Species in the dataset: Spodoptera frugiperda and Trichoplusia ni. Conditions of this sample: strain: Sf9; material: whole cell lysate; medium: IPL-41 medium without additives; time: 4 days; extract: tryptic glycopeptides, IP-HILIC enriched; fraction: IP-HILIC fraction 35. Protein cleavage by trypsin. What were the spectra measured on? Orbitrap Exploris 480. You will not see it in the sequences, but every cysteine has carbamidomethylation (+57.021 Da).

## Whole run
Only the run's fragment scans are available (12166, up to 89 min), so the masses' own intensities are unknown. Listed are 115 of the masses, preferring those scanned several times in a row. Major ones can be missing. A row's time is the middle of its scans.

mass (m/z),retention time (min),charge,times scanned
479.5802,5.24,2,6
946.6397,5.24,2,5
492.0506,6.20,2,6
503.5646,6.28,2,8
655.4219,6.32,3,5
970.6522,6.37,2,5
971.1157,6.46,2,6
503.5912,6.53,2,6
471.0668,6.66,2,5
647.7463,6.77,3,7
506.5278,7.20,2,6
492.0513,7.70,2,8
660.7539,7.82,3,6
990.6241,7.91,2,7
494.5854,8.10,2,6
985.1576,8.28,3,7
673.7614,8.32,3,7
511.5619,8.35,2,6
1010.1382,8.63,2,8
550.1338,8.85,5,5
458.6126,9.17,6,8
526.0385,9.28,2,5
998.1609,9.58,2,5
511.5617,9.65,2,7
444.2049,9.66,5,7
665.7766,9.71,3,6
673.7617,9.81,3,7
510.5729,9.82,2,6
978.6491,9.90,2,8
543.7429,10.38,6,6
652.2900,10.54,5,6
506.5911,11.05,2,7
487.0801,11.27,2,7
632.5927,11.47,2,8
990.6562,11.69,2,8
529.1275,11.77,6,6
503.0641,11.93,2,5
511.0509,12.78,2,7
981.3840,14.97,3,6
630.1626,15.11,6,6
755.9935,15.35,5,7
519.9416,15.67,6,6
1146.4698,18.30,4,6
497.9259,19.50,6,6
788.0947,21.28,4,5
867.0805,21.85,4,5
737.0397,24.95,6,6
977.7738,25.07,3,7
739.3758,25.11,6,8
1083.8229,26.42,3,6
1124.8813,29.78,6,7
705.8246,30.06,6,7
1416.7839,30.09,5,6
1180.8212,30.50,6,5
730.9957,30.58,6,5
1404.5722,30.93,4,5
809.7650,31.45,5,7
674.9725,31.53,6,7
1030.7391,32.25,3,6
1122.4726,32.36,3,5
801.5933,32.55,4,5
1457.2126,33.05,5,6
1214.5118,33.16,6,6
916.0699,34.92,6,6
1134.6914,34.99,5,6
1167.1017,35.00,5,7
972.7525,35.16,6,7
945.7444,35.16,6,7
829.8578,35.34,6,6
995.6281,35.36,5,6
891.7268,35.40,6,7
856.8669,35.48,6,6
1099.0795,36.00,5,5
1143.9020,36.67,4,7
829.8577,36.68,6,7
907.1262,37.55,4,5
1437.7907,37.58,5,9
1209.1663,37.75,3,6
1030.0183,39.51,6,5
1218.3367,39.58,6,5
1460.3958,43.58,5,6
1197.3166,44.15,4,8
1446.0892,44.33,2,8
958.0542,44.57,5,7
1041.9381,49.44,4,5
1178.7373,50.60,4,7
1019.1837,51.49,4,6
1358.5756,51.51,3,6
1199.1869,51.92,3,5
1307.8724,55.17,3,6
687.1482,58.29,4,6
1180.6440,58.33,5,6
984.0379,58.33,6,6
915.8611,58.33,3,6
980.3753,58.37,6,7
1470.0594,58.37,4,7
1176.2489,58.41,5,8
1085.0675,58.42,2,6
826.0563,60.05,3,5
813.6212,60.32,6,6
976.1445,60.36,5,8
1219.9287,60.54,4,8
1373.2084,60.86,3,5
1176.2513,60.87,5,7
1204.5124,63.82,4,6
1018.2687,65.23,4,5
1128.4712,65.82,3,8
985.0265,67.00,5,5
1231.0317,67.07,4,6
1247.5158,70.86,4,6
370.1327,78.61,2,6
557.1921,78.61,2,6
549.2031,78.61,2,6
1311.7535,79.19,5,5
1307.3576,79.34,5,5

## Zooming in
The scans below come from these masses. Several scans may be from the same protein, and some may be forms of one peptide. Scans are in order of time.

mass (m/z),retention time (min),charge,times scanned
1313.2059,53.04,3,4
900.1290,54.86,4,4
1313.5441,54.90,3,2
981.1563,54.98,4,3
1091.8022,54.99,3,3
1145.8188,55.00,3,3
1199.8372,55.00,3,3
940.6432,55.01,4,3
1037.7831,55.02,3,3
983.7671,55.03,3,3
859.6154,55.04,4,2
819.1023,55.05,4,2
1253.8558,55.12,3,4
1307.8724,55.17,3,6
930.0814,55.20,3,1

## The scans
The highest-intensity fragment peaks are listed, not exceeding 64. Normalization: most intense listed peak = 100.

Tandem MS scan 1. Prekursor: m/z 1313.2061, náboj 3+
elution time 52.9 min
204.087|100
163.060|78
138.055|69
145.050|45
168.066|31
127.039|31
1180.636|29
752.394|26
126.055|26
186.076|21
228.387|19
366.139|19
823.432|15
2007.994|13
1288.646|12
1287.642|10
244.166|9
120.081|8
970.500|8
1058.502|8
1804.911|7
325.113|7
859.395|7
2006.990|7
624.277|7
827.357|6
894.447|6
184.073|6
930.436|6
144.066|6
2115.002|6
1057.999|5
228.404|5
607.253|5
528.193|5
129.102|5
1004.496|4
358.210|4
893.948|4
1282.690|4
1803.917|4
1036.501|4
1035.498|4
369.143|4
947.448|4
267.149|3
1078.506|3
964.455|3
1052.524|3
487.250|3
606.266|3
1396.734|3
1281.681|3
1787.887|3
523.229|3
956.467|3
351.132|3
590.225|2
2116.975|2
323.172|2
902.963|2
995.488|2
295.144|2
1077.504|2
Sequence: none found

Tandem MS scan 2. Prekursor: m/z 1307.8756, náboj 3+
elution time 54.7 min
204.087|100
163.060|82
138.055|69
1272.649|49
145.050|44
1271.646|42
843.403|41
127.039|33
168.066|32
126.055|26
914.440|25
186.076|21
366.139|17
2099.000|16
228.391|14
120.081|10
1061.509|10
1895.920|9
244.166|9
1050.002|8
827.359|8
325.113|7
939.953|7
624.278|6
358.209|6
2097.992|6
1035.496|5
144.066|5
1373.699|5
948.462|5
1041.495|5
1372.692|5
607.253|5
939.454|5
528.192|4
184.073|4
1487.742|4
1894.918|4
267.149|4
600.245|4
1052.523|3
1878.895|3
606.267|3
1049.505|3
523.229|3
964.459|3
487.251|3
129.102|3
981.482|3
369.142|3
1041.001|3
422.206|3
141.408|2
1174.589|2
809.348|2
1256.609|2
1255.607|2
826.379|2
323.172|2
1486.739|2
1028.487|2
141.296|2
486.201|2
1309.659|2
Sequence: FFN(+2026.69)NTPLFAPCVENPK - fairly confident
From: Carboxylesterase 6-like protein (A0A5Q0TZ08)
Ion assignments: ox HexNAc (204.087), ox HexNAc fragment (138.055), y_11 M+1 (1272.649), y_11 (1271.646), y_7 (843.403), ox HexNAc-2H2O (168.066), y_8 (914.440), ox HexNAc-H2O (186.076), ox HexHexNAc (366.139), F immonium (120.081), y_9 (1061.509), Y0 M+1 (1895.920), y_2 (244.166), b_5 (624.278), y_3 (358.209), Y1 (2097.992), b_9-NH3 (1035.496), ox HexNAc fragment (144.066), y_12 M+1 (1373.699), y_12 (1372.692), b_5-NH3 (607.253), ox Hex2HexNAc (528.192), Y0 (1894.918), a_2 (267.149), PCVEN internal (600.245), b_9 (1052.523), b_5-H2O (606.267), Y1++ (1049.505), b_4 (523.229), b_8-NH3 (964.459), y_4 (487.251), y_1-H2O (129.102), b_8 (981.482), y_7++ (422.206), y_10 (1174.589), y_7-NH3 (826.379), y_13 (1486.739), PCVE internal (486.201)

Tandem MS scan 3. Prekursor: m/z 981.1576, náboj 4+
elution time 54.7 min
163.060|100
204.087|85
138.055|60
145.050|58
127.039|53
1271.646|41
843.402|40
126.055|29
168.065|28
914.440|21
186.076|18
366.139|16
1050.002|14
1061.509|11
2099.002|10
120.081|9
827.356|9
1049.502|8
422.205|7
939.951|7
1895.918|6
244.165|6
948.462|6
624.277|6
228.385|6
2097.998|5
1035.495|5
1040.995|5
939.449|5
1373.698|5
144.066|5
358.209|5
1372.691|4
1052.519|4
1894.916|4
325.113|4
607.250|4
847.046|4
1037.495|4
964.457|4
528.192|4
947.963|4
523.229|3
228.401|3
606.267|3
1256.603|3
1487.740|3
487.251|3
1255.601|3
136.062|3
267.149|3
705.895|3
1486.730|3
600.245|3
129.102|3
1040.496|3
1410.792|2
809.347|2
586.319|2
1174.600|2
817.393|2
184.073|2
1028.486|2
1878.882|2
Sequence: FFN(+2026.69)NTPLFAPCVENPK - fairly confident
From: Carboxylesterase 6-like protein (A0A5Q0TZ08)
Ion assignments: ox HexNAc (204.087), ox HexNAc fragment (138.055), y_11 (1271.646), y_7 (843.402), ox HexNAc-2H2O (168.065), y_8 (914.440), ox HexNAc-H2O (186.076), ox HexHexNAc (366.139), Y1++ M+1 (1050.002), y_9 (1061.509), Y1 M+1 (2099.002), F immonium (120.081), Y1++ (1049.502), y_7++ (422.205), Y0 M+1 (1895.918), y_2 (244.165), Y0++ M+1 (948.462), b_5 (624.277), Y1 (2097.998), b_9-NH3 (1035.495), y_12 M+1 (1373.698), ox HexNAc fragment (144.066), y_3 (358.209), y_12 (1372.691), b_9 (1052.519), Y0 (1894.916), b_5-NH3 (607.250), b_8-NH3 (964.457), ox Hex2HexNAc (528.192), Y0++ (947.963), b_4 (523.229), b_5-H2O (606.267), y_13 M+1 (1487.740), y_4 (487.251), a_2 (267.149), y_13 (1486.730), PCVEN internal (600.245), y_1-H2O (129.102), y_5 (586.319), y_10 (1174.600), b_7-NH3 (817.393)

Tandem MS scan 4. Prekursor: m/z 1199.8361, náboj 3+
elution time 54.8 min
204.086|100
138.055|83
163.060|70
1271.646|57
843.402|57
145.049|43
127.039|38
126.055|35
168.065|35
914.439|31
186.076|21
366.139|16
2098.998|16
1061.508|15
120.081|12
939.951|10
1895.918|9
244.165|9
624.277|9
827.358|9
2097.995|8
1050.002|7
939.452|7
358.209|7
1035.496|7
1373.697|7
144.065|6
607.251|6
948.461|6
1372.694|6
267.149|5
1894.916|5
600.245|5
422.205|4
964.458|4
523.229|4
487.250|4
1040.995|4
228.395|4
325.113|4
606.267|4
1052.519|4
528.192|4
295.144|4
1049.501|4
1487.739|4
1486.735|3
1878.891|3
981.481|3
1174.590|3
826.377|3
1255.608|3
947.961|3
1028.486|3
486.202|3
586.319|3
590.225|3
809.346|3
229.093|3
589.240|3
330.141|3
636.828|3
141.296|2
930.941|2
Sequence: FFN(+1702.58)NTPLFAPCVENPK - fairly confident
From: Carboxylesterase 6-like protein (A0A5Q0TZ08)
Ion assignments: ox HexNAc (204.086), ox HexNAc fragment (138.055), y_11 (1271.646), y_7 (843.402), ox HexNAc-2H2O (168.065), y_8 (914.439), ox HexNAc-H2O (186.076), ox HexHexNAc (366.139), Y1 M+1 (2098.998), y_9 (1061.508), F immonium (120.081), Y0 M+1 (1895.918), y_2 (244.165), b_5 (624.277), Y1 (2097.995), Y1++ M+1 (1050.002), y_3 (358.209), b_9-NH3 (1035.496), y_12 M+1 (1373.697), ox HexNAc fragment (144.065), b_5-NH3 (607.251), Y0++ M+1 (948.461), y_12 (1372.694), a_2 (267.149), Y0 (1894.916), PCVEN internal (600.245), y_7++ (422.205), b_8-NH3 (964.458), b_4 (523.229), y_4 (487.250), b_5-H2O (606.267), b_9 (1052.519), ox Hex2HexNAc (528.192), b_2 (295.144), Y1++ (1049.501), y_13 M+1 (1487.739), y_13 (1486.735), b_8 (981.481), y_10 (1174.590), y_7-NH3 (826.377), Y0++ (947.961), PCVE internal (486.202), y_5 (586.319), NN internal (229.093), NNT internal (330.141)

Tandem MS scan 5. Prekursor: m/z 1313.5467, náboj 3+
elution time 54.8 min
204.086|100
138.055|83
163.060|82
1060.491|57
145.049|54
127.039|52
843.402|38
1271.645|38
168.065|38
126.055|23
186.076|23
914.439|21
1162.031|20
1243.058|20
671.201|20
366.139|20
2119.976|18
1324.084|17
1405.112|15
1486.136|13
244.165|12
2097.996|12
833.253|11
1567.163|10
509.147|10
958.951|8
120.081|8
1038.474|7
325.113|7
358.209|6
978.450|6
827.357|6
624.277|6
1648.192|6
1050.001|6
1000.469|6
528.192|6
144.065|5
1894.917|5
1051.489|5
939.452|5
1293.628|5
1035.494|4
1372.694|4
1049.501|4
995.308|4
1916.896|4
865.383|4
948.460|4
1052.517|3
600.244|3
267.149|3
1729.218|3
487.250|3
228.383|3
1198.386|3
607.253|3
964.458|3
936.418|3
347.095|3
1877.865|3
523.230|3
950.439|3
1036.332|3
Sequence: FFNNTPLFAPCVENPK carrying about 2044 Da of N-glycan of unsettled composition - fairly confident
From: Carboxylesterase 6-like protein (A0A5Q0TZ08)
Ion assignments: ox HexNAc (204.086), ox HexNAc fragment (138.055), y_7 (843.402), y_11 (1271.645), ox HexNAc-2H2O (168.065), ox HexNAc-H2O (186.076), y_8 (914.439), ox HexHexNAc (366.139), y_2 (244.165), Y1 (2097.996), F immonium (120.081), y_3 (358.209), b_5 (624.277), Y1++ M+1 (1050.001), ox Hex2HexNAc (528.192), ox HexNAc fragment (144.065), Y0 (1894.917), b_9-NH3 (1035.494), y_12 (1372.694), Y1++ (1049.501), b_9 (1052.517), PCVEN internal (600.244), a_2 (267.149), y_4 (487.250), b_5-NH3 (607.253), b_8-NH3 (964.458), b_4 (523.230)

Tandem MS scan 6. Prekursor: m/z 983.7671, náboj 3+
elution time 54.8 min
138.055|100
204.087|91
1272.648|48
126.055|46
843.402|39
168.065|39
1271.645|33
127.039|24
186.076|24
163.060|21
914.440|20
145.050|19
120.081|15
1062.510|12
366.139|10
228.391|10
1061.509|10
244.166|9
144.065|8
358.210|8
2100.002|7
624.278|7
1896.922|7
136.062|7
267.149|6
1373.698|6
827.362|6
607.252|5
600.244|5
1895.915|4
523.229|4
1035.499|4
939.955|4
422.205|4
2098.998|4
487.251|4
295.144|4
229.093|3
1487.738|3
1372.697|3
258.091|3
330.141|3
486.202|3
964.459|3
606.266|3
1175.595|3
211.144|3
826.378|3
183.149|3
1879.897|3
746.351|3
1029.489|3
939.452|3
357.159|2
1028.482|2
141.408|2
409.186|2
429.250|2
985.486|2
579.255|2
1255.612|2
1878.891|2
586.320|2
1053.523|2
Sequence: no confident match

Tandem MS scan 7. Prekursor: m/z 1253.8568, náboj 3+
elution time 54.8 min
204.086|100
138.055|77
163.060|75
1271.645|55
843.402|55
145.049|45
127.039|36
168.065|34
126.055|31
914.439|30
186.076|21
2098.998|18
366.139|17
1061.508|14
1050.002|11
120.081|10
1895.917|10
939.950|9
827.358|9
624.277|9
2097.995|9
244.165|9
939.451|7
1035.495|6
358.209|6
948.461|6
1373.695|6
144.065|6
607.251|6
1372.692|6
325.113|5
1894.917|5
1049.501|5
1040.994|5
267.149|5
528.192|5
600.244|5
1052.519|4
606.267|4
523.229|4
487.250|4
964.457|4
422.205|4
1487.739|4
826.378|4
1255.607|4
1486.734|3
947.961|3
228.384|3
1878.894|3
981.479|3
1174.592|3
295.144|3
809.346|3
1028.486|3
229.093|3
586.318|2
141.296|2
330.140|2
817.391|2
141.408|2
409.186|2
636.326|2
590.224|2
Sequence: FFN(+1864.63)NTPLFAPCVENPK - fairly confident
From: Carboxylesterase 6-like protein (A0A5Q0TZ08)
Ion assignments: ox HexNAc (204.086), ox HexNAc fragment (138.055), y_11 (1271.645), y_7 (843.402), ox HexNAc-2H2O (168.065), y_8 (914.439), ox HexNAc-H2O (186.076), Y1 M+1 (2098.998), ox HexHexNAc (366.139), y_9 (1061.508), Y1++ M+1 (1050.002), F immonium (120.081), Y0 M+1 (1895.917), b_5 (624.277), Y1 (2097.995), y_2 (244.165), b_9-NH3 (1035.495), y_3 (358.209), Y0++ M+1 (948.461), y_12 M+1 (1373.695), ox HexNAc fragment (144.065), b_5-NH3 (607.251), y_12 (1372.692), Y0 (1894.917), Y1++ (1049.501), a_2 (267.149), ox Hex2HexNAc (528.192), PCVEN internal (600.244), b_9 (1052.519), b_5-H2O (606.267), b_4 (523.229), y_4 (487.250), b_8-NH3 (964.457), y_7++ (422.205), y_13 M+1 (1487.739), y_7-NH3 (826.378), y_13 (1486.734), Y0++ (947.961), b_8 (981.479), y_10 (1174.592), b_2 (295.144), NN internal (229.093), y_5 (586.318), NNT internal (330.140), b_7-NH3 (817.391), b_3 (409.186), y_11++ (636.326)

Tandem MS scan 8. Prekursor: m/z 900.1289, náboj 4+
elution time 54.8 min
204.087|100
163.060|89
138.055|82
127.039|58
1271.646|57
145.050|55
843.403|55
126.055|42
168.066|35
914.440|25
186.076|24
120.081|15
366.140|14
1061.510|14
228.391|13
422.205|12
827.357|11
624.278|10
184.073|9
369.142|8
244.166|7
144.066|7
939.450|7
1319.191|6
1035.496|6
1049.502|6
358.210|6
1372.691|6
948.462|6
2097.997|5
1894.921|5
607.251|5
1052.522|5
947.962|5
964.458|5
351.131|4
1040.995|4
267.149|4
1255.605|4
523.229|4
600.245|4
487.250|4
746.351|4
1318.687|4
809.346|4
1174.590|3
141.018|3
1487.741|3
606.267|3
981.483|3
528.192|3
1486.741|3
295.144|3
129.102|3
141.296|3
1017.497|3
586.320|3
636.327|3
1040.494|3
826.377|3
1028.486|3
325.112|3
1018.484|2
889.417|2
Sequence: FFN(+1702.58)NTPLFAPCVENPK - fairly confident
From: Carboxylesterase 6-like protein (A0A5Q0TZ08)
Ion assignments: ox HexNAc (204.087), ox HexNAc fragment (138.055), y_11 (1271.646), y_7 (843.403), ox HexNAc-2H2O (168.066), y_8 (914.440), ox HexNAc-H2O (186.076), F immonium (120.081), ox HexHexNAc (366.140), y_9 (1061.510), y_7++ (422.205), b_5 (624.278), y_2 (244.166), ox HexNAc fragment (144.066), b_9-NH3 (1035.496), Y1++ (1049.502), y_3 (358.210), y_12 (1372.691), Y0++ M+1 (948.462), Y1 (2097.997), Y0 (1894.921), b_5-NH3 (607.251), b_9 (1052.522), Y0++ (947.962), b_8-NH3 (964.458), a_2 (267.149), b_4 (523.229), PCVEN internal (600.245), y_4 (487.250), y_6 (746.351), y_10 (1174.590), y_13 M+1 (1487.741), b_5-H2O (606.267), b_8 (981.483), ox Hex2HexNAc (528.192), y_13 (1486.741), b_2 (295.144), y_1-H2O (129.102), y_5 (586.320), y_11++ (636.327), y_7-NH3 (826.377)

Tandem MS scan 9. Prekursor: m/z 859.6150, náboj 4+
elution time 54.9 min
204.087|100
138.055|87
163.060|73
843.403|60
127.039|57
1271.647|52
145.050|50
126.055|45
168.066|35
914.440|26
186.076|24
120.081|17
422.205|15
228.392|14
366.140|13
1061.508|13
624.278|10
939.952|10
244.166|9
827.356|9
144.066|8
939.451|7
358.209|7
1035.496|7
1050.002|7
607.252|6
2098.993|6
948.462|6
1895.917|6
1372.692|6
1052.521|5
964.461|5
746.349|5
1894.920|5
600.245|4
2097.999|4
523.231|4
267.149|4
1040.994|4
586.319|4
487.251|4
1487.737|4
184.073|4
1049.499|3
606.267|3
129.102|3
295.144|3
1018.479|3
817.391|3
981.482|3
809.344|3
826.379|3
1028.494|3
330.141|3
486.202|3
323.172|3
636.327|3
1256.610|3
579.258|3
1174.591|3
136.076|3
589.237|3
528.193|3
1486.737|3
Sequence: FFN(+1540.53)NTPLFAPCVENPK - fairly confident
From: Carboxylesterase 6-like protein (A0A5Q0TZ08)
Ion assignments: ox HexNAc (204.087), ox HexNAc fragment (138.055), y_7 (843.403), y_11 (1271.647), ox HexNAc-2H2O (168.066), y_8 (914.440), ox HexNAc-H2O (186.076), F immonium (120.081), y_7++ (422.205), ox HexHexNAc (366.140), y_9 (1061.508), b_5 (624.278), y_2 (244.166), ox HexNAc fragment (144.066), y_3 (358.209), b_9-NH3 (1035.496), Y1++ M+1 (1050.002), b_5-NH3 (607.252), Y1 M+1 (2098.993), Y0 M+1 (1895.917), y_12 (1372.692), b_9 (1052.521), b_8-NH3 (964.461), y_6 (746.349), Y0 (1894.920), PCVEN internal (600.245), Y1 (2097.999), b_4 (523.231), a_2 (267.149), y_5 (586.319), y_4 (487.251), y_13 M+1 (1487.737), Y1++ (1049.499), b_5-H2O (606.267), y_1-H2O (129.102), b_2 (295.144), b_7-NH3 (817.391), b_8 (981.482), y_7-NH3 (826.379), NNT internal (330.141), PCVE internal (486.202), y_11++ (636.327), y_10 (1174.591), ox Hex2HexNAc (528.193), y_13 (1486.737)

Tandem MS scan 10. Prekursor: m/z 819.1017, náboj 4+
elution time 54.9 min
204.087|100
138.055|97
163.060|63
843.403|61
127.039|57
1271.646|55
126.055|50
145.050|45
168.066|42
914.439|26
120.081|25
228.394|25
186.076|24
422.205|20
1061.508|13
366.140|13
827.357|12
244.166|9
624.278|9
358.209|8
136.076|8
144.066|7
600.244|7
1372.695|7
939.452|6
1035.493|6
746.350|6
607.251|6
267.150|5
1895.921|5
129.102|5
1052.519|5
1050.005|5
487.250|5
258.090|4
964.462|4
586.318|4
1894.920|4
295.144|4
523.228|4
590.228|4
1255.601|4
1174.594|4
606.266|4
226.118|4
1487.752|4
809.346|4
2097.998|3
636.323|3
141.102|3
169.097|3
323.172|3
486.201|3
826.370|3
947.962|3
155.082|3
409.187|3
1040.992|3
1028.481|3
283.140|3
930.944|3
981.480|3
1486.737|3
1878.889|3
Sequence: FFN(+1378.48)NTPLFAPCVENPK - fairly confident
From: Carboxylesterase 6-like protein (A0A5Q0TZ08)
Ion assignments: ox HexNAc (204.087), ox HexNAc fragment (138.055), y_7 (843.403), y_11 (1271.646), ox HexNAc-2H2O (168.066), y_8 (914.439), F immonium (120.081), ox HexNAc-H2O (186.076), y_7++ (422.205), y_9 (1061.508), ox HexHexNAc (366.140), y_2 (244.166), b_5 (624.278), y_3 (358.209), ox HexNAc fragment (144.066), PCVEN internal (600.244), y_12 (1372.695), b_9-NH3 (1035.493), y_6 (746.350), b_5-NH3 (607.251), a_2 (267.150), Y0 M+1 (1895.921), y_1-H2O (129.102), b_9 (1052.519), y_4 (487.250), PC internal (258.090), b_8-NH3 (964.462), y_5 (586.318), Y0 (1894.920), b_2 (295.144), b_4 (523.228), y_10 (1174.594), b_5-H2O (606.266), y_13 M+1 (1487.752), Y1 (2097.998), y_11++ (636.323), AP-CO internal (141.102), AP internal (169.097), PCVE internal (486.201), y_7-NH3 (826.370), Y0++ (947.962), b_3 (409.187), b_8 (981.480), y_13 (1486.737)

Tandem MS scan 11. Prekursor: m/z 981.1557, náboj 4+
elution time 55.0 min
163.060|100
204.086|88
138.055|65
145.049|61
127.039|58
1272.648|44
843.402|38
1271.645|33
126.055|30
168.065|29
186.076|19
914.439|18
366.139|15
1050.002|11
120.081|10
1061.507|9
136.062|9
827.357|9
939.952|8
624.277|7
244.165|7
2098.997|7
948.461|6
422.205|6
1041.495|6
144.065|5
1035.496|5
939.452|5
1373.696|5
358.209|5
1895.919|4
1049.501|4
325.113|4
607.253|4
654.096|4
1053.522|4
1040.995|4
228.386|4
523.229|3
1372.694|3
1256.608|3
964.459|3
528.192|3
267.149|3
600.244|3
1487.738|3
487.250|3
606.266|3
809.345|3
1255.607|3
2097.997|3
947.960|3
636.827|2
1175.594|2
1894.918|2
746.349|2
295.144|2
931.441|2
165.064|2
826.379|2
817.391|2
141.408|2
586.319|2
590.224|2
Sequence: FFN(+2026.69)NTPLFAPCVENPK - fairly confident
From: Carboxylesterase 6-like protein (A0A5Q0TZ08)
Ion assignments: ox HexNAc (204.086), ox HexNAc fragment (138.055), y_11 M+1 (1272.648), y_7 (843.402), y_11 (1271.645), ox HexNAc-2H2O (168.065), ox HexNAc-H2O (186.076), y_8 (914.439), ox HexHexNAc (366.139), Y1++ M+1 (1050.002), F immonium (120.081), y_9 (1061.507), b_5 (624.277), y_2 (244.165), y_7++ (422.205), ox HexNAc fragment (144.065), b_9-NH3 (1035.496), y_12 M+1 (1373.696), y_3 (358.209), Y0 M+1 (1895.919), Y1++ (1049.501), b_5-NH3 (607.253), b_4 (523.229), y_12 (1372.694), b_8-NH3 (964.459), ox Hex2HexNAc (528.192), a_2 (267.149), PCVEN internal (600.244), y_4 (487.250), b_5-H2O (606.266), Y1 (2097.997), Y0++ (947.960), Y0 (1894.918), y_6 (746.349), b_2 (295.144), y_7-NH3 (826.379), b_7-NH3 (817.391), y_5 (586.319)

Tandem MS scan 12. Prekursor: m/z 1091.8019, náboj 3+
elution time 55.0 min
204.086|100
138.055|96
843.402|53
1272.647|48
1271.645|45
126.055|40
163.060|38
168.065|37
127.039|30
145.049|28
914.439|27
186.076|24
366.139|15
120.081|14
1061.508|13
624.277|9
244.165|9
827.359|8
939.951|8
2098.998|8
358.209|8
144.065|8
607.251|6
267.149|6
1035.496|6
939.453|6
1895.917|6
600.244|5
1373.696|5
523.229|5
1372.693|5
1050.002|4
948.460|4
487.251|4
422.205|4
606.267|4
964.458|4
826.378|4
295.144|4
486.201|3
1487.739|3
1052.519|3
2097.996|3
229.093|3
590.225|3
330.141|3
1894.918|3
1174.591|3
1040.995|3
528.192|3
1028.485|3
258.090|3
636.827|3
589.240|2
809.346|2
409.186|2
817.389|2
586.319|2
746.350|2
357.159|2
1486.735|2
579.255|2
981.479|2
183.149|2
Sequence: FFN(+1378.48)NTPLFAPCVENPK - fairly confident
From: Carboxylesterase 6-like protein (A0A5Q0TZ08)
Ion assignments: ox HexNAc (204.086), ox HexNAc fragment (138.055), y_7 (843.402), y_11 M+1 (1272.647), y_11 (1271.645), ox HexNAc-2H2O (168.065), y_8 (914.439), ox HexNAc-H2O (186.076), ox HexHexNAc (366.139), F immonium (120.081), y_9 (1061.508), b_5 (624.277), y_2 (244.165), y_3 (358.209), ox HexNAc fragment (144.065), b_5-NH3 (607.251), a_2 (267.149), b_9-NH3 (1035.496), Y0 M+1 (1895.917), PCVEN internal (600.244), y_12 M+1 (1373.696), b_4 (523.229), y_12 (1372.693), y_4 (487.251), y_7++ (422.205), b_5-H2O (606.267), b_8-NH3 (964.458), y_7-NH3 (826.378), b_2 (295.144), PCVE internal (486.201), y_13 M+1 (1487.739), b_9 (1052.519), Y1 (2097.996), NN internal (229.093), NNT internal (330.141), Y0 (1894.918), y_10 (1174.591), ox Hex2HexNAc (528.192), PC internal (258.090), b_3 (409.186), b_7-NH3 (817.389), y_5 (586.319), y_6 (746.350), PCV internal (357.159), y_13 (1486.735), b_8 (981.479)

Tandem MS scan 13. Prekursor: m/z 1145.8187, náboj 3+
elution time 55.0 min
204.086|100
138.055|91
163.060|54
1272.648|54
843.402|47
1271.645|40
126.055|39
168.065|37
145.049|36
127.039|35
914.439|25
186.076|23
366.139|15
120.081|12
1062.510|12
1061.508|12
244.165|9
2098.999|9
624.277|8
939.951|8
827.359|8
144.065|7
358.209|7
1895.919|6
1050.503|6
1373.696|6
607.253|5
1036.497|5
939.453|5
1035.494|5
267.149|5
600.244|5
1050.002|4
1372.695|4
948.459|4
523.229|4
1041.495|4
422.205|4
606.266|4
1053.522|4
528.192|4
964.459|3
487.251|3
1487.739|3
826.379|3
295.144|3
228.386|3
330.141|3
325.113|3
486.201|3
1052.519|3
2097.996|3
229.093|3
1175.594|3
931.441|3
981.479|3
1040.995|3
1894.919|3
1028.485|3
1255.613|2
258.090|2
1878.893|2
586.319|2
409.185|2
Sequence: FFN(+1540.53)NTPLFAPCVENPK - fairly confident
From: Carboxylesterase 6-like protein (A0A5Q0TZ08)
Ion assignments: ox HexNAc (204.086), ox HexNAc fragment (138.055), y_11 M+1 (1272.648), y_7 (843.402), y_11 (1271.645), ox HexNAc-2H2O (168.065), y_8 (914.439), ox HexNAc-H2O (186.076), ox HexHexNAc (366.139), F immonium (120.081), y_9 M+1 (1062.510), y_9 (1061.508), y_2 (244.165), b_5 (624.277), ox HexNAc fragment (144.065), y_3 (358.209), y_12 M+1 (1373.696), b_5-NH3 (607.253), b_9-NH3 M+1 (1036.497), b_9-NH3 (1035.494), a_2 (267.149), PCVEN internal (600.244), y_12 (1372.695), b_4 (523.229), y_7++ (422.205), b_5-H2O (606.266), b_9 M+1 (1053.522), ox Hex2HexNAc (528.192), b_8-NH3 (964.459), y_4 (487.251), y_7-NH3 (826.379), b_2 (295.144), NNT internal (330.141), PCVE internal (486.201), b_9 (1052.519), Y1 (2097.996), NN internal (229.093), b_8 (981.479), Y0 (1894.919), PC internal (258.090), y_5 (586.319), b_3 (409.185)

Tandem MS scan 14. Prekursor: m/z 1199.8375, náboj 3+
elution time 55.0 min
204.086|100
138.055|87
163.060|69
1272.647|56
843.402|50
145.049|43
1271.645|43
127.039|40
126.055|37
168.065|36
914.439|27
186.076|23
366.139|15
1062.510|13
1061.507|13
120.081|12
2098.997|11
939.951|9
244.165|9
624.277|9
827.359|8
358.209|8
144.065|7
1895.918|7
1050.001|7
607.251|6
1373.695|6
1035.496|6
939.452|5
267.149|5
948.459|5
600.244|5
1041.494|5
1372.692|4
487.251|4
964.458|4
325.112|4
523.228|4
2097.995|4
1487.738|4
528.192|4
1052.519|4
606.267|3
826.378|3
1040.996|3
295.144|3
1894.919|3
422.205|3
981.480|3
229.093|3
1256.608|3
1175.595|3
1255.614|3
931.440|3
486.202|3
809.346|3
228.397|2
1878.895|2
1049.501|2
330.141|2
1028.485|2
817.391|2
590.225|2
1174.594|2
Sequence: FFN(+1702.58)NTPLFAPCVENPK - fairly confident
From: Carboxylesterase 6-like protein (A0A5Q0TZ08)
Ion assignments: ox HexNAc (204.086), ox HexNAc fragment (138.055), y_11 M+1 (1272.647), y_7 (843.402), y_11 (1271.645), ox HexNAc-2H2O (168.065), y_8 (914.439), ox HexNAc-H2O (186.076), ox HexHexNAc (366.139), y_9 M+1 (1062.510), y_9 (1061.507), F immonium (120.081), y_2 (244.165), b_5 (624.277), y_3 (358.209), ox HexNAc fragment (144.065), b_5-NH3 (607.251), y_12 M+1 (1373.695), b_9-NH3 (1035.496), a_2 (267.149), PCVEN internal (600.244), y_12 (1372.692), y_4 (487.251), b_8-NH3 (964.458), b_4 (523.228), Y1 (2097.995), ox Hex2HexNAc (528.192), b_9 (1052.519), b_5-H2O (606.267), y_7-NH3 (826.378), b_2 (295.144), Y0 (1894.919), y_7++ (422.205), b_8 (981.480), NN internal (229.093), y_10 M+1 (1175.595), PCVE internal (486.202), Y1++ (1049.501), NNT internal (330.141), b_7-NH3 (817.391), y_10 (1174.594)

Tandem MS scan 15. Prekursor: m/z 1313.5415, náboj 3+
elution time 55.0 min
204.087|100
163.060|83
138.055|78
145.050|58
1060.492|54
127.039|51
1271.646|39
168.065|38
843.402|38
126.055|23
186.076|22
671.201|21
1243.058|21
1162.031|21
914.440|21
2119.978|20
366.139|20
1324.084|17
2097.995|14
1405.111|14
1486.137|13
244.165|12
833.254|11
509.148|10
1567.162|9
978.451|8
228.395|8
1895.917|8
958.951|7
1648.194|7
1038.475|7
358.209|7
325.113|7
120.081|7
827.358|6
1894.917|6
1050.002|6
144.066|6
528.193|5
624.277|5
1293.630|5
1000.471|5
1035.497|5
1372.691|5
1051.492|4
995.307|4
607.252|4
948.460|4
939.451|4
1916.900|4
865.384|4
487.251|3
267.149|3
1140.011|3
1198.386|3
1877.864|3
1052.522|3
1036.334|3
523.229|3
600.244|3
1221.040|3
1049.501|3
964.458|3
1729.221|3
Sequence: FFNNTPLFAPCVENPK carrying about 2043 Da of N-glycan of unsettled composition, taking the precursor as the M+1 isotope peak - fairly confident
From: Carboxylesterase 6-like protein (A0A5Q0TZ08)
Ion assignments: ox HexNAc (204.087), ox HexNAc fragment (138.055), y_11 (1271.646), ox HexNAc-2H2O (168.065), y_7 (843.402), ox HexNAc-H2O (186.076), y_8 (914.440), ox HexHexNAc (366.139), Y1 (2097.995), y_2 (244.165), Y0 M+1 (1895.917), y_3 (358.209), F immonium (120.081), Y0 (1894.917), Y1++ M+1 (1050.002), ox HexNAc fragment (144.066), ox Hex2HexNAc (528.193), b_5 (624.277), b_9-NH3 (1035.497), y_12 (1372.691), b_5-NH3 (607.252), y_4 (487.251), a_2 (267.149), b_9 (1052.522), b_4 (523.229), PCVEN internal (600.244), Y1++ (1049.501), b_8-NH3 (964.458)

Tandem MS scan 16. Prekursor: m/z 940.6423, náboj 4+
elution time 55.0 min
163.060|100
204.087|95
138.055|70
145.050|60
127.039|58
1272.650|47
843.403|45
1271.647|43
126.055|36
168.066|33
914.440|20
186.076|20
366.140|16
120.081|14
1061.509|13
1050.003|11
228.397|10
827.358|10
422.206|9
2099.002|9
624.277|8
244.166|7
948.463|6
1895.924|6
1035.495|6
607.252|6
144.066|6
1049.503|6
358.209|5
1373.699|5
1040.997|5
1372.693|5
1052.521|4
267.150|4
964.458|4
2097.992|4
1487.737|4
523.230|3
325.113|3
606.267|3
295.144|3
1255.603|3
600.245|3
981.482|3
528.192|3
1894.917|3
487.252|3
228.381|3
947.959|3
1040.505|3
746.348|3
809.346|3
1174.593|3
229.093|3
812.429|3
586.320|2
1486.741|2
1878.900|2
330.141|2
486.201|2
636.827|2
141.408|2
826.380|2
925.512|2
Sequence: FFN(+1864.63)NTPLFAPCVENPK - fairly confident
From: Carboxylesterase 6-like protein (A0A5Q0TZ08)
Ion assignments: ox HexNAc (204.087), ox HexNAc fragment (138.055), y_11 M+1 (1272.650), y_7 (843.403), y_11 (1271.647), ox HexNAc-2H2O (168.066), y_8 (914.440), ox HexNAc-H2O (186.076), ox HexHexNAc (366.140), F immonium (120.081), y_9 (1061.509), Y1++ M+1 (1050.003), y_7++ (422.206), Y1 M+1 (2099.002), b_5 (624.277), y_2 (244.166), Y0 M+1 (1895.924), b_9-NH3 (1035.495), b_5-NH3 (607.252), ox HexNAc fragment (144.066), Y1++ (1049.503), y_3 (358.209), y_12 M+1 (1373.699), y_12 (1372.693), b_9 (1052.521), a_2 (267.150), b_8-NH3 (964.458), Y1 (2097.992), y_13 M+1 (1487.737), b_4 (523.230), b_5-H2O (606.267), b_2 (295.144), PCVEN internal (600.245), b_8 (981.482), ox Hex2HexNAc (528.192), Y0 (1894.917), y_4 (487.252), Y0++ (947.959), y_6 (746.348), y_10 (1174.593), NN internal (229.093), y_5 (586.320), y_13 (1486.741), NNT internal (330.141), PCVE internal (486.201), y_7-NH3 (826.380)

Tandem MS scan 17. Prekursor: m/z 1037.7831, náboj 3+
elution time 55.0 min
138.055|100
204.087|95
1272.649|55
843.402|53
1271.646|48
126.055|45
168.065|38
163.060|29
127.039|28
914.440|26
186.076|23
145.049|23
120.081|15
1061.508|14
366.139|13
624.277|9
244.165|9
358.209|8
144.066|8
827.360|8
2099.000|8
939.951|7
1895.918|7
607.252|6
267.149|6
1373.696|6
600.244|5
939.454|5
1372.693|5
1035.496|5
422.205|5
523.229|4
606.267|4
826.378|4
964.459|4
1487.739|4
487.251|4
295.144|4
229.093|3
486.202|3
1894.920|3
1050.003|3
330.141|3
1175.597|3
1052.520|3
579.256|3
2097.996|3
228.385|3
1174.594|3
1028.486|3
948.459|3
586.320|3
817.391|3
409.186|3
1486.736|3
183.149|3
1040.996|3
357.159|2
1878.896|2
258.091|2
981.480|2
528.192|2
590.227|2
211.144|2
Sequence: FFN(+1216.42)NTPLFAPCVENPK - fairly confident
From: Carboxylesterase 6-like protein (A0A5Q0TZ08)
Ion assignments: ox HexNAc fragment (138.055), ox HexNAc (204.087), y_11 M+1 (1272.649), y_7 (843.402), y_11 (1271.646), ox HexNAc-2H2O (168.065), y_8 (914.440), ox HexNAc-H2O (186.076), F immonium (120.081), y_9 (1061.508), ox HexHexNAc (366.139), b_5 (624.277), y_2 (244.165), y_3 (358.209), ox HexNAc fragment (144.066), Y0 M+1 (1895.918), b_5-NH3 (607.252), a_2 (267.149), y_12 M+1 (1373.696), PCVEN internal (600.244), y_12 (1372.693), b_9-NH3 (1035.496), y_7++ (422.205), b_4 (523.229), b_5-H2O (606.267), y_7-NH3 (826.378), b_8-NH3 (964.459), y_13 M+1 (1487.739), y_4 (487.251), b_2 (295.144), NN internal (229.093), PCVE internal (486.202), Y0 (1894.920), NNT internal (330.141), y_10 M+1 (1175.597), b_9 (1052.520), Y1 (2097.996), y_10 (1174.594), y_5 (586.320), b_7-NH3 (817.391), b_3 (409.186), y_13 (1486.736), PL-CO internal (183.149), PCV internal (357.159), PC internal (258.091), b_8 (981.480), ox Hex2HexNAc (528.192), PL internal (211.144)

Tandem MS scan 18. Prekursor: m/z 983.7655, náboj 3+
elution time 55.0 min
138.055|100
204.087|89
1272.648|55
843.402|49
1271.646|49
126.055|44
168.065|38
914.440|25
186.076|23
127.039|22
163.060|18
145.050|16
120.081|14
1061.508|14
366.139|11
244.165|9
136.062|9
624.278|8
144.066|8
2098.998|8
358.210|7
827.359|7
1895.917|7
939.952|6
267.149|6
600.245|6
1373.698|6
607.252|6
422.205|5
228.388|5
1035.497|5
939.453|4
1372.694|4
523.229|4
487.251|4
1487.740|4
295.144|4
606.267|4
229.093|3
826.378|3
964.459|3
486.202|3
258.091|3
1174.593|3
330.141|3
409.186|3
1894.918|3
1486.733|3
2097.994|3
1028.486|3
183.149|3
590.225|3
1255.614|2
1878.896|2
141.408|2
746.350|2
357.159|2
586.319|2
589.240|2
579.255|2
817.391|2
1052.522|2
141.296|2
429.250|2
Sequence: FFN(+1054.37)NTPLFAPCVENPK - fairly confident
From: Carboxylesterase 6-like protein (A0A5Q0TZ08)
Ion assignments: ox HexNAc fragment (138.055), ox HexNAc (204.087), y_11 M+1 (1272.648), y_7 (843.402), y_11 (1271.646), ox HexNAc-2H2O (168.065), y_8 (914.440), ox HexNAc-H2O (186.076), F immonium (120.081), y_9 (1061.508), ox HexHexNAc (366.139), y_2 (244.165), b_5 (624.278), ox HexNAc fragment (144.066), y_3 (358.210), a_2 (267.149), PCVEN internal (600.245), y_12 M+1 (1373.698), b_5-NH3 (607.252), y_7++ (422.205), b_9-NH3 (1035.497), y_12 (1372.694), b_4 (523.229), y_4 (487.251), y_13 M+1 (1487.740), b_2 (295.144), b_5-H2O (606.267), NN internal (229.093), y_7-NH3 (826.378), b_8-NH3 (964.459), PCVE internal (486.202), PC internal (258.091), y_10 (1174.593), NNT internal (330.141), b_3 (409.186), Y0 (1894.918), y_13 (1486.733), Y1 (2097.994), y_6 (746.350), PCV internal (357.159), y_5 (586.319), b_7-NH3 (817.391), b_9 (1052.522), PLFA internal (429.250)

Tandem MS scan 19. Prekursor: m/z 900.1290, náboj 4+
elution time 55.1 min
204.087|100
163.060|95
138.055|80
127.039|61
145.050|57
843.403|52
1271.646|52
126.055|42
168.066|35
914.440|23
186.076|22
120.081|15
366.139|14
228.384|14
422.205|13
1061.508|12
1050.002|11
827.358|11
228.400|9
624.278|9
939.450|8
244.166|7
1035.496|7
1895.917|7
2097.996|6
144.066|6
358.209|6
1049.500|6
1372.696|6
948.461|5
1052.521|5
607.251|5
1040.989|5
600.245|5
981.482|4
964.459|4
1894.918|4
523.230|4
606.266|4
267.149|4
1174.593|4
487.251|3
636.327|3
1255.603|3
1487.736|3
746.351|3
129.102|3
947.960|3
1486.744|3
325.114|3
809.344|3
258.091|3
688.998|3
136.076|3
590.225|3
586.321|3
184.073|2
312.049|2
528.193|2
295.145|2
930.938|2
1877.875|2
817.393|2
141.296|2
Sequence: FFN(+1702.58)NTPLFAPCVENPK - fairly confident
From: Carboxylesterase 6-like protein (A0A5Q0TZ08)
Ion assignments: ox HexNAc (204.087), ox HexNAc fragment (138.055), y_7 (843.403), y_11 (1271.646), ox HexNAc-2H2O (168.066), y_8 (914.440), ox HexNAc-H2O (186.076), F immonium (120.081), ox HexHexNAc (366.139), y_7++ (422.205), y_9 (1061.508), Y1++ M+1 (1050.002), b_5 (624.278), y_2 (244.166), b_9-NH3 (1035.496), Y0 M+1 (1895.917), Y1 (2097.996), ox HexNAc fragment (144.066), y_3 (358.209), Y1++ (1049.500), y_12 (1372.696), Y0++ M+1 (948.461), b_9 (1052.521), b_5-NH3 (607.251), PCVEN internal (600.245), b_8 (981.482), b_8-NH3 (964.459), Y0 (1894.918), b_4 (523.230), b_5-H2O (606.266), a_2 (267.149), y_10 (1174.593), y_4 (487.251), y_11++ (636.327), y_13 M+1 (1487.736), y_6 (746.351), y_1-H2O (129.102), Y0++ (947.960), y_13 (1486.744), PC internal (258.091), y_5 (586.321), ox Hex2HexNAc (528.193), b_2 (295.145), b_7-NH3 (817.393)

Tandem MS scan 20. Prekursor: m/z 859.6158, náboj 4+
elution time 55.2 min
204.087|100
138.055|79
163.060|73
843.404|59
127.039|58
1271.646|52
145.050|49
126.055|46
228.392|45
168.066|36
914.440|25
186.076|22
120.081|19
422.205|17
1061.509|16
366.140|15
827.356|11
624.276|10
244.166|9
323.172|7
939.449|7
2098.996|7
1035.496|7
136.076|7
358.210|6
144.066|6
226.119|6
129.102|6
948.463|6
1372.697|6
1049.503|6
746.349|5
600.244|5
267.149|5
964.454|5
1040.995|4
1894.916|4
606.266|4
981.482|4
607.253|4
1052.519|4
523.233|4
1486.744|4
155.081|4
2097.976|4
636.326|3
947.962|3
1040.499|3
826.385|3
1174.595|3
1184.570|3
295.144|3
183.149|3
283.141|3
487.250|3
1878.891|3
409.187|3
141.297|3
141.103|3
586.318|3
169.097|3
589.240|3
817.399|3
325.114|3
Sequence: FFN(+1540.53)NTPLFAPCVENPK - fairly confident
From: Carboxylesterase 6-like protein (A0A5Q0TZ08)
Ion assignments: ox HexNAc (204.087), ox HexNAc fragment (138.055), y_7 (843.404), y_11 (1271.646), ox HexNAc-2H2O (168.066), y_8 (914.440), ox HexNAc-H2O (186.076), F immonium (120.081), y_7++ (422.205), y_9 (1061.509), ox HexHexNAc (366.140), b_5 (624.276), y_2 (244.166), Y1 M+1 (2098.996), b_9-NH3 (1035.496), y_3 (358.210), ox HexNAc fragment (144.066), y_1-H2O (129.102), Y0++ M+1 (948.463), y_12 (1372.697), Y1++ (1049.503), y_6 (746.349), PCVEN internal (600.244), a_2 (267.149), b_8-NH3 (964.454), Y0 (1894.916), b_5-H2O (606.266), b_8 (981.482), b_5-NH3 (607.253), b_9 (1052.519), b_4 (523.233), y_13 (1486.744), Y1 (2097.976), y_11++ (636.326), Y0++ (947.962), y_7-NH3 (826.385), y_10 (1174.595), b_2 (295.144), y_4 (487.250), b_3 (409.187), AP-CO internal (141.103), y_5 (586.318), AP internal (169.097)

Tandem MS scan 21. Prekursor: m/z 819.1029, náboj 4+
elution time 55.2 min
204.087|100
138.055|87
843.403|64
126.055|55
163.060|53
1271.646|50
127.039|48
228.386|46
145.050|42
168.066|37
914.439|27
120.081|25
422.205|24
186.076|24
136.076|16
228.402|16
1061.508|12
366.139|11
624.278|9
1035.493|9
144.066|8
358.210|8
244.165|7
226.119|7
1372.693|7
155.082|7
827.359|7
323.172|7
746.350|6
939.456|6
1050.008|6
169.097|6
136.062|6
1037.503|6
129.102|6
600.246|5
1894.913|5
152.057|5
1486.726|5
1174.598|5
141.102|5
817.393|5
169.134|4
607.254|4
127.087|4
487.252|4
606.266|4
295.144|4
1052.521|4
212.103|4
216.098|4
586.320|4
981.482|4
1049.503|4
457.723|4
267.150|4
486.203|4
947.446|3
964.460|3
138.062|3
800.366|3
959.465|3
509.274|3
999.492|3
Sequence: FFN(+1378.48)NTPLFAPCVENPK - fairly confident
From: Carboxylesterase 6-like protein (A0A5Q0TZ08)
Ion assignments: ox HexNAc (204.087), ox HexNAc fragment (138.055), y_7 (843.403), y_11 (1271.646), ox HexNAc-2H2O (168.066), y_8 (914.439), F immonium (120.081), y_7++ (422.205), ox HexNAc-H2O (186.076), y_9 (1061.508), ox HexHexNAc (366.139), b_5 (624.278), b_9-NH3 (1035.493), ox HexNAc fragment (144.066), y_3 (358.210), y_2 (244.165), y_12 (1372.693), y_6 (746.350), Y1++ M+1 (1050.008), AP internal (169.097), y_1-H2O (129.102), PCVEN internal (600.246), Y0 (1894.913), y_13 (1486.726), y_10 (1174.598), AP-CO internal (141.102), b_7-NH3 (817.393), b_5-NH3 (607.254), y_4 (487.252), b_5-H2O (606.266), b_2 (295.144), b_9 (1052.521), NP internal (212.103), NT internal (216.098), y_5 (586.320), b_8 (981.482), Y1++ (1049.503), y_8++ (457.723), a_2 (267.150), PCVE internal (486.203), b_8-NH3 (964.460)

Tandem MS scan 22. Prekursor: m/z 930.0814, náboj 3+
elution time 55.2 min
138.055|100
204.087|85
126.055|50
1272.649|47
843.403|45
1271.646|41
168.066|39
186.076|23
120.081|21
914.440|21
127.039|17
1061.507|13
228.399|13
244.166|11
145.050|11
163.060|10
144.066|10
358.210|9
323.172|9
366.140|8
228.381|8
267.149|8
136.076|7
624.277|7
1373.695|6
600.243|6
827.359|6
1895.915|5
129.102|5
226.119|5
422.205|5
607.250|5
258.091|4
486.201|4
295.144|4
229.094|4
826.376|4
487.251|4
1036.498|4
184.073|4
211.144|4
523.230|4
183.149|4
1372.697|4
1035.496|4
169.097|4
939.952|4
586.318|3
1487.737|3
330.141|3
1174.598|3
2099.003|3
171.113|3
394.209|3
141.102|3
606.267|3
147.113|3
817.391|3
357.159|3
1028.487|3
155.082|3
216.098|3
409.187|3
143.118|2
Sequence: none found

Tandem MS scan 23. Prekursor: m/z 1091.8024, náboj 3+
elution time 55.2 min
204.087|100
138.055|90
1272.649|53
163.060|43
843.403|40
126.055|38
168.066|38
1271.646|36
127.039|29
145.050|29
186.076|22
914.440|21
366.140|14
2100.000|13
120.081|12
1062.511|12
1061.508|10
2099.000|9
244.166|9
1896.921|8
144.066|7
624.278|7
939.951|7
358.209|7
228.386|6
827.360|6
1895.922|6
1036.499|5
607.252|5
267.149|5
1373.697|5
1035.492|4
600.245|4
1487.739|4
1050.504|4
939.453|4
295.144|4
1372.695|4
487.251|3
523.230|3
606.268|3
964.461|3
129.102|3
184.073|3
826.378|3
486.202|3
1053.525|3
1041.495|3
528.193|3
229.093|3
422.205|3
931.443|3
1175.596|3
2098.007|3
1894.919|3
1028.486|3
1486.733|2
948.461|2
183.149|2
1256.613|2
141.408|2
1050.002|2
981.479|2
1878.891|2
Sequence: FFN(+1378.48)NTPLFAPCVENPK - fairly confident
From: Carboxylesterase 6-like protein (A0A5Q0TZ08)
Ion assignments: ox HexNAc (204.087), ox HexNAc fragment (138.055), y_11 M+1 (1272.649), y_7 (843.403), ox HexNAc-2H2O (168.066), y_11 (1271.646), ox HexNAc-H2O (186.076), y_8 (914.440), ox HexHexNAc (366.140), F immonium (120.081), y_9 M+1 (1062.511), y_9 (1061.508), y_2 (244.166), ox HexNAc fragment (144.066), b_5 (624.278), y_3 (358.209), b_9-NH3 M+1 (1036.499), b_5-NH3 (607.252), a_2 (267.149), y_12 M+1 (1373.697), b_9-NH3 (1035.492), PCVEN internal (600.245), y_13 M+1 (1487.739), b_2 (295.144), y_12 (1372.695), y_4 (487.251), b_4 (523.230), b_5-H2O (606.268), b_8-NH3 (964.461), y_1-H2O (129.102), y_7-NH3 (826.378), PCVE internal (486.202), ox Hex2HexNAc (528.193), NN internal (229.093), y_7++ (422.205), Y1 (2098.007), Y0 (1894.919), y_13 (1486.733), b_8 (981.479)

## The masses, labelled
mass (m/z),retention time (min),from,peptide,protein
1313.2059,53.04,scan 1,not assigned,-
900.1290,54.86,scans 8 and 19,FFN(+1702.58)NTPLFAPCVENPK,Carboxylesterase 6-like protein (A0A5Q0TZ08)
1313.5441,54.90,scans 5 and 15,FFNNTPLFAPCVENPK carrying about 2044 Da of N-glycan of unsettled composition,Carboxylesterase 6-like protein (A0A5Q0TZ08)
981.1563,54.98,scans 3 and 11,FFN(+2026.69)NTPLFAPCVENPK,Carboxylesterase 6-like protein (A0A5Q0TZ08)
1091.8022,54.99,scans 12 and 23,FFN(+1378.48)NTPLFAPCVENPK,Carboxylesterase 6-like protein (A0A5Q0TZ08)
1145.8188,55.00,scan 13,FFN(+1540.53)NTPLFAPCVENPK,Carboxylesterase 6-like protein (A0A5Q0TZ08)
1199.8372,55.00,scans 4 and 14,FFN(+1702.58)NTPLFAPCVENPK,Carboxylesterase 6-like protein (A0A5Q0TZ08)
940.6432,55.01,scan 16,FFN(+1864.63)NTPLFAPCVENPK,Carboxylesterase 6-like protein (A0A5Q0TZ08)
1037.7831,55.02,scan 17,FFN(+1216.42)NTPLFAPCVENPK,Carboxylesterase 6-like protein (A0A5Q0TZ08)
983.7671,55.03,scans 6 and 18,FFN(+1054.37)NTPLFAPCVENPK,Carboxylesterase 6-like protein (A0A5Q0TZ08)
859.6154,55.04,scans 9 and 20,FFN(+1540.53)NTPLFAPCVENPK,Carboxylesterase 6-like protein (A0A5Q0TZ08)
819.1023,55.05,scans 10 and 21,FFN(+1378.48)NTPLFAPCVENPK,Carboxylesterase 6-like protein (A0A5Q0TZ08)
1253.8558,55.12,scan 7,FFN(+1864.63)NTPLFAPCVENPK,Carboxylesterase 6-like protein (A0A5Q0TZ08)
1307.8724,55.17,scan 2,FFN(+2026.69)NTPLFAPCVENPK,Carboxylesterase 6-like protein (A0A5Q0TZ08)
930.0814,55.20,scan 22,not assigned,-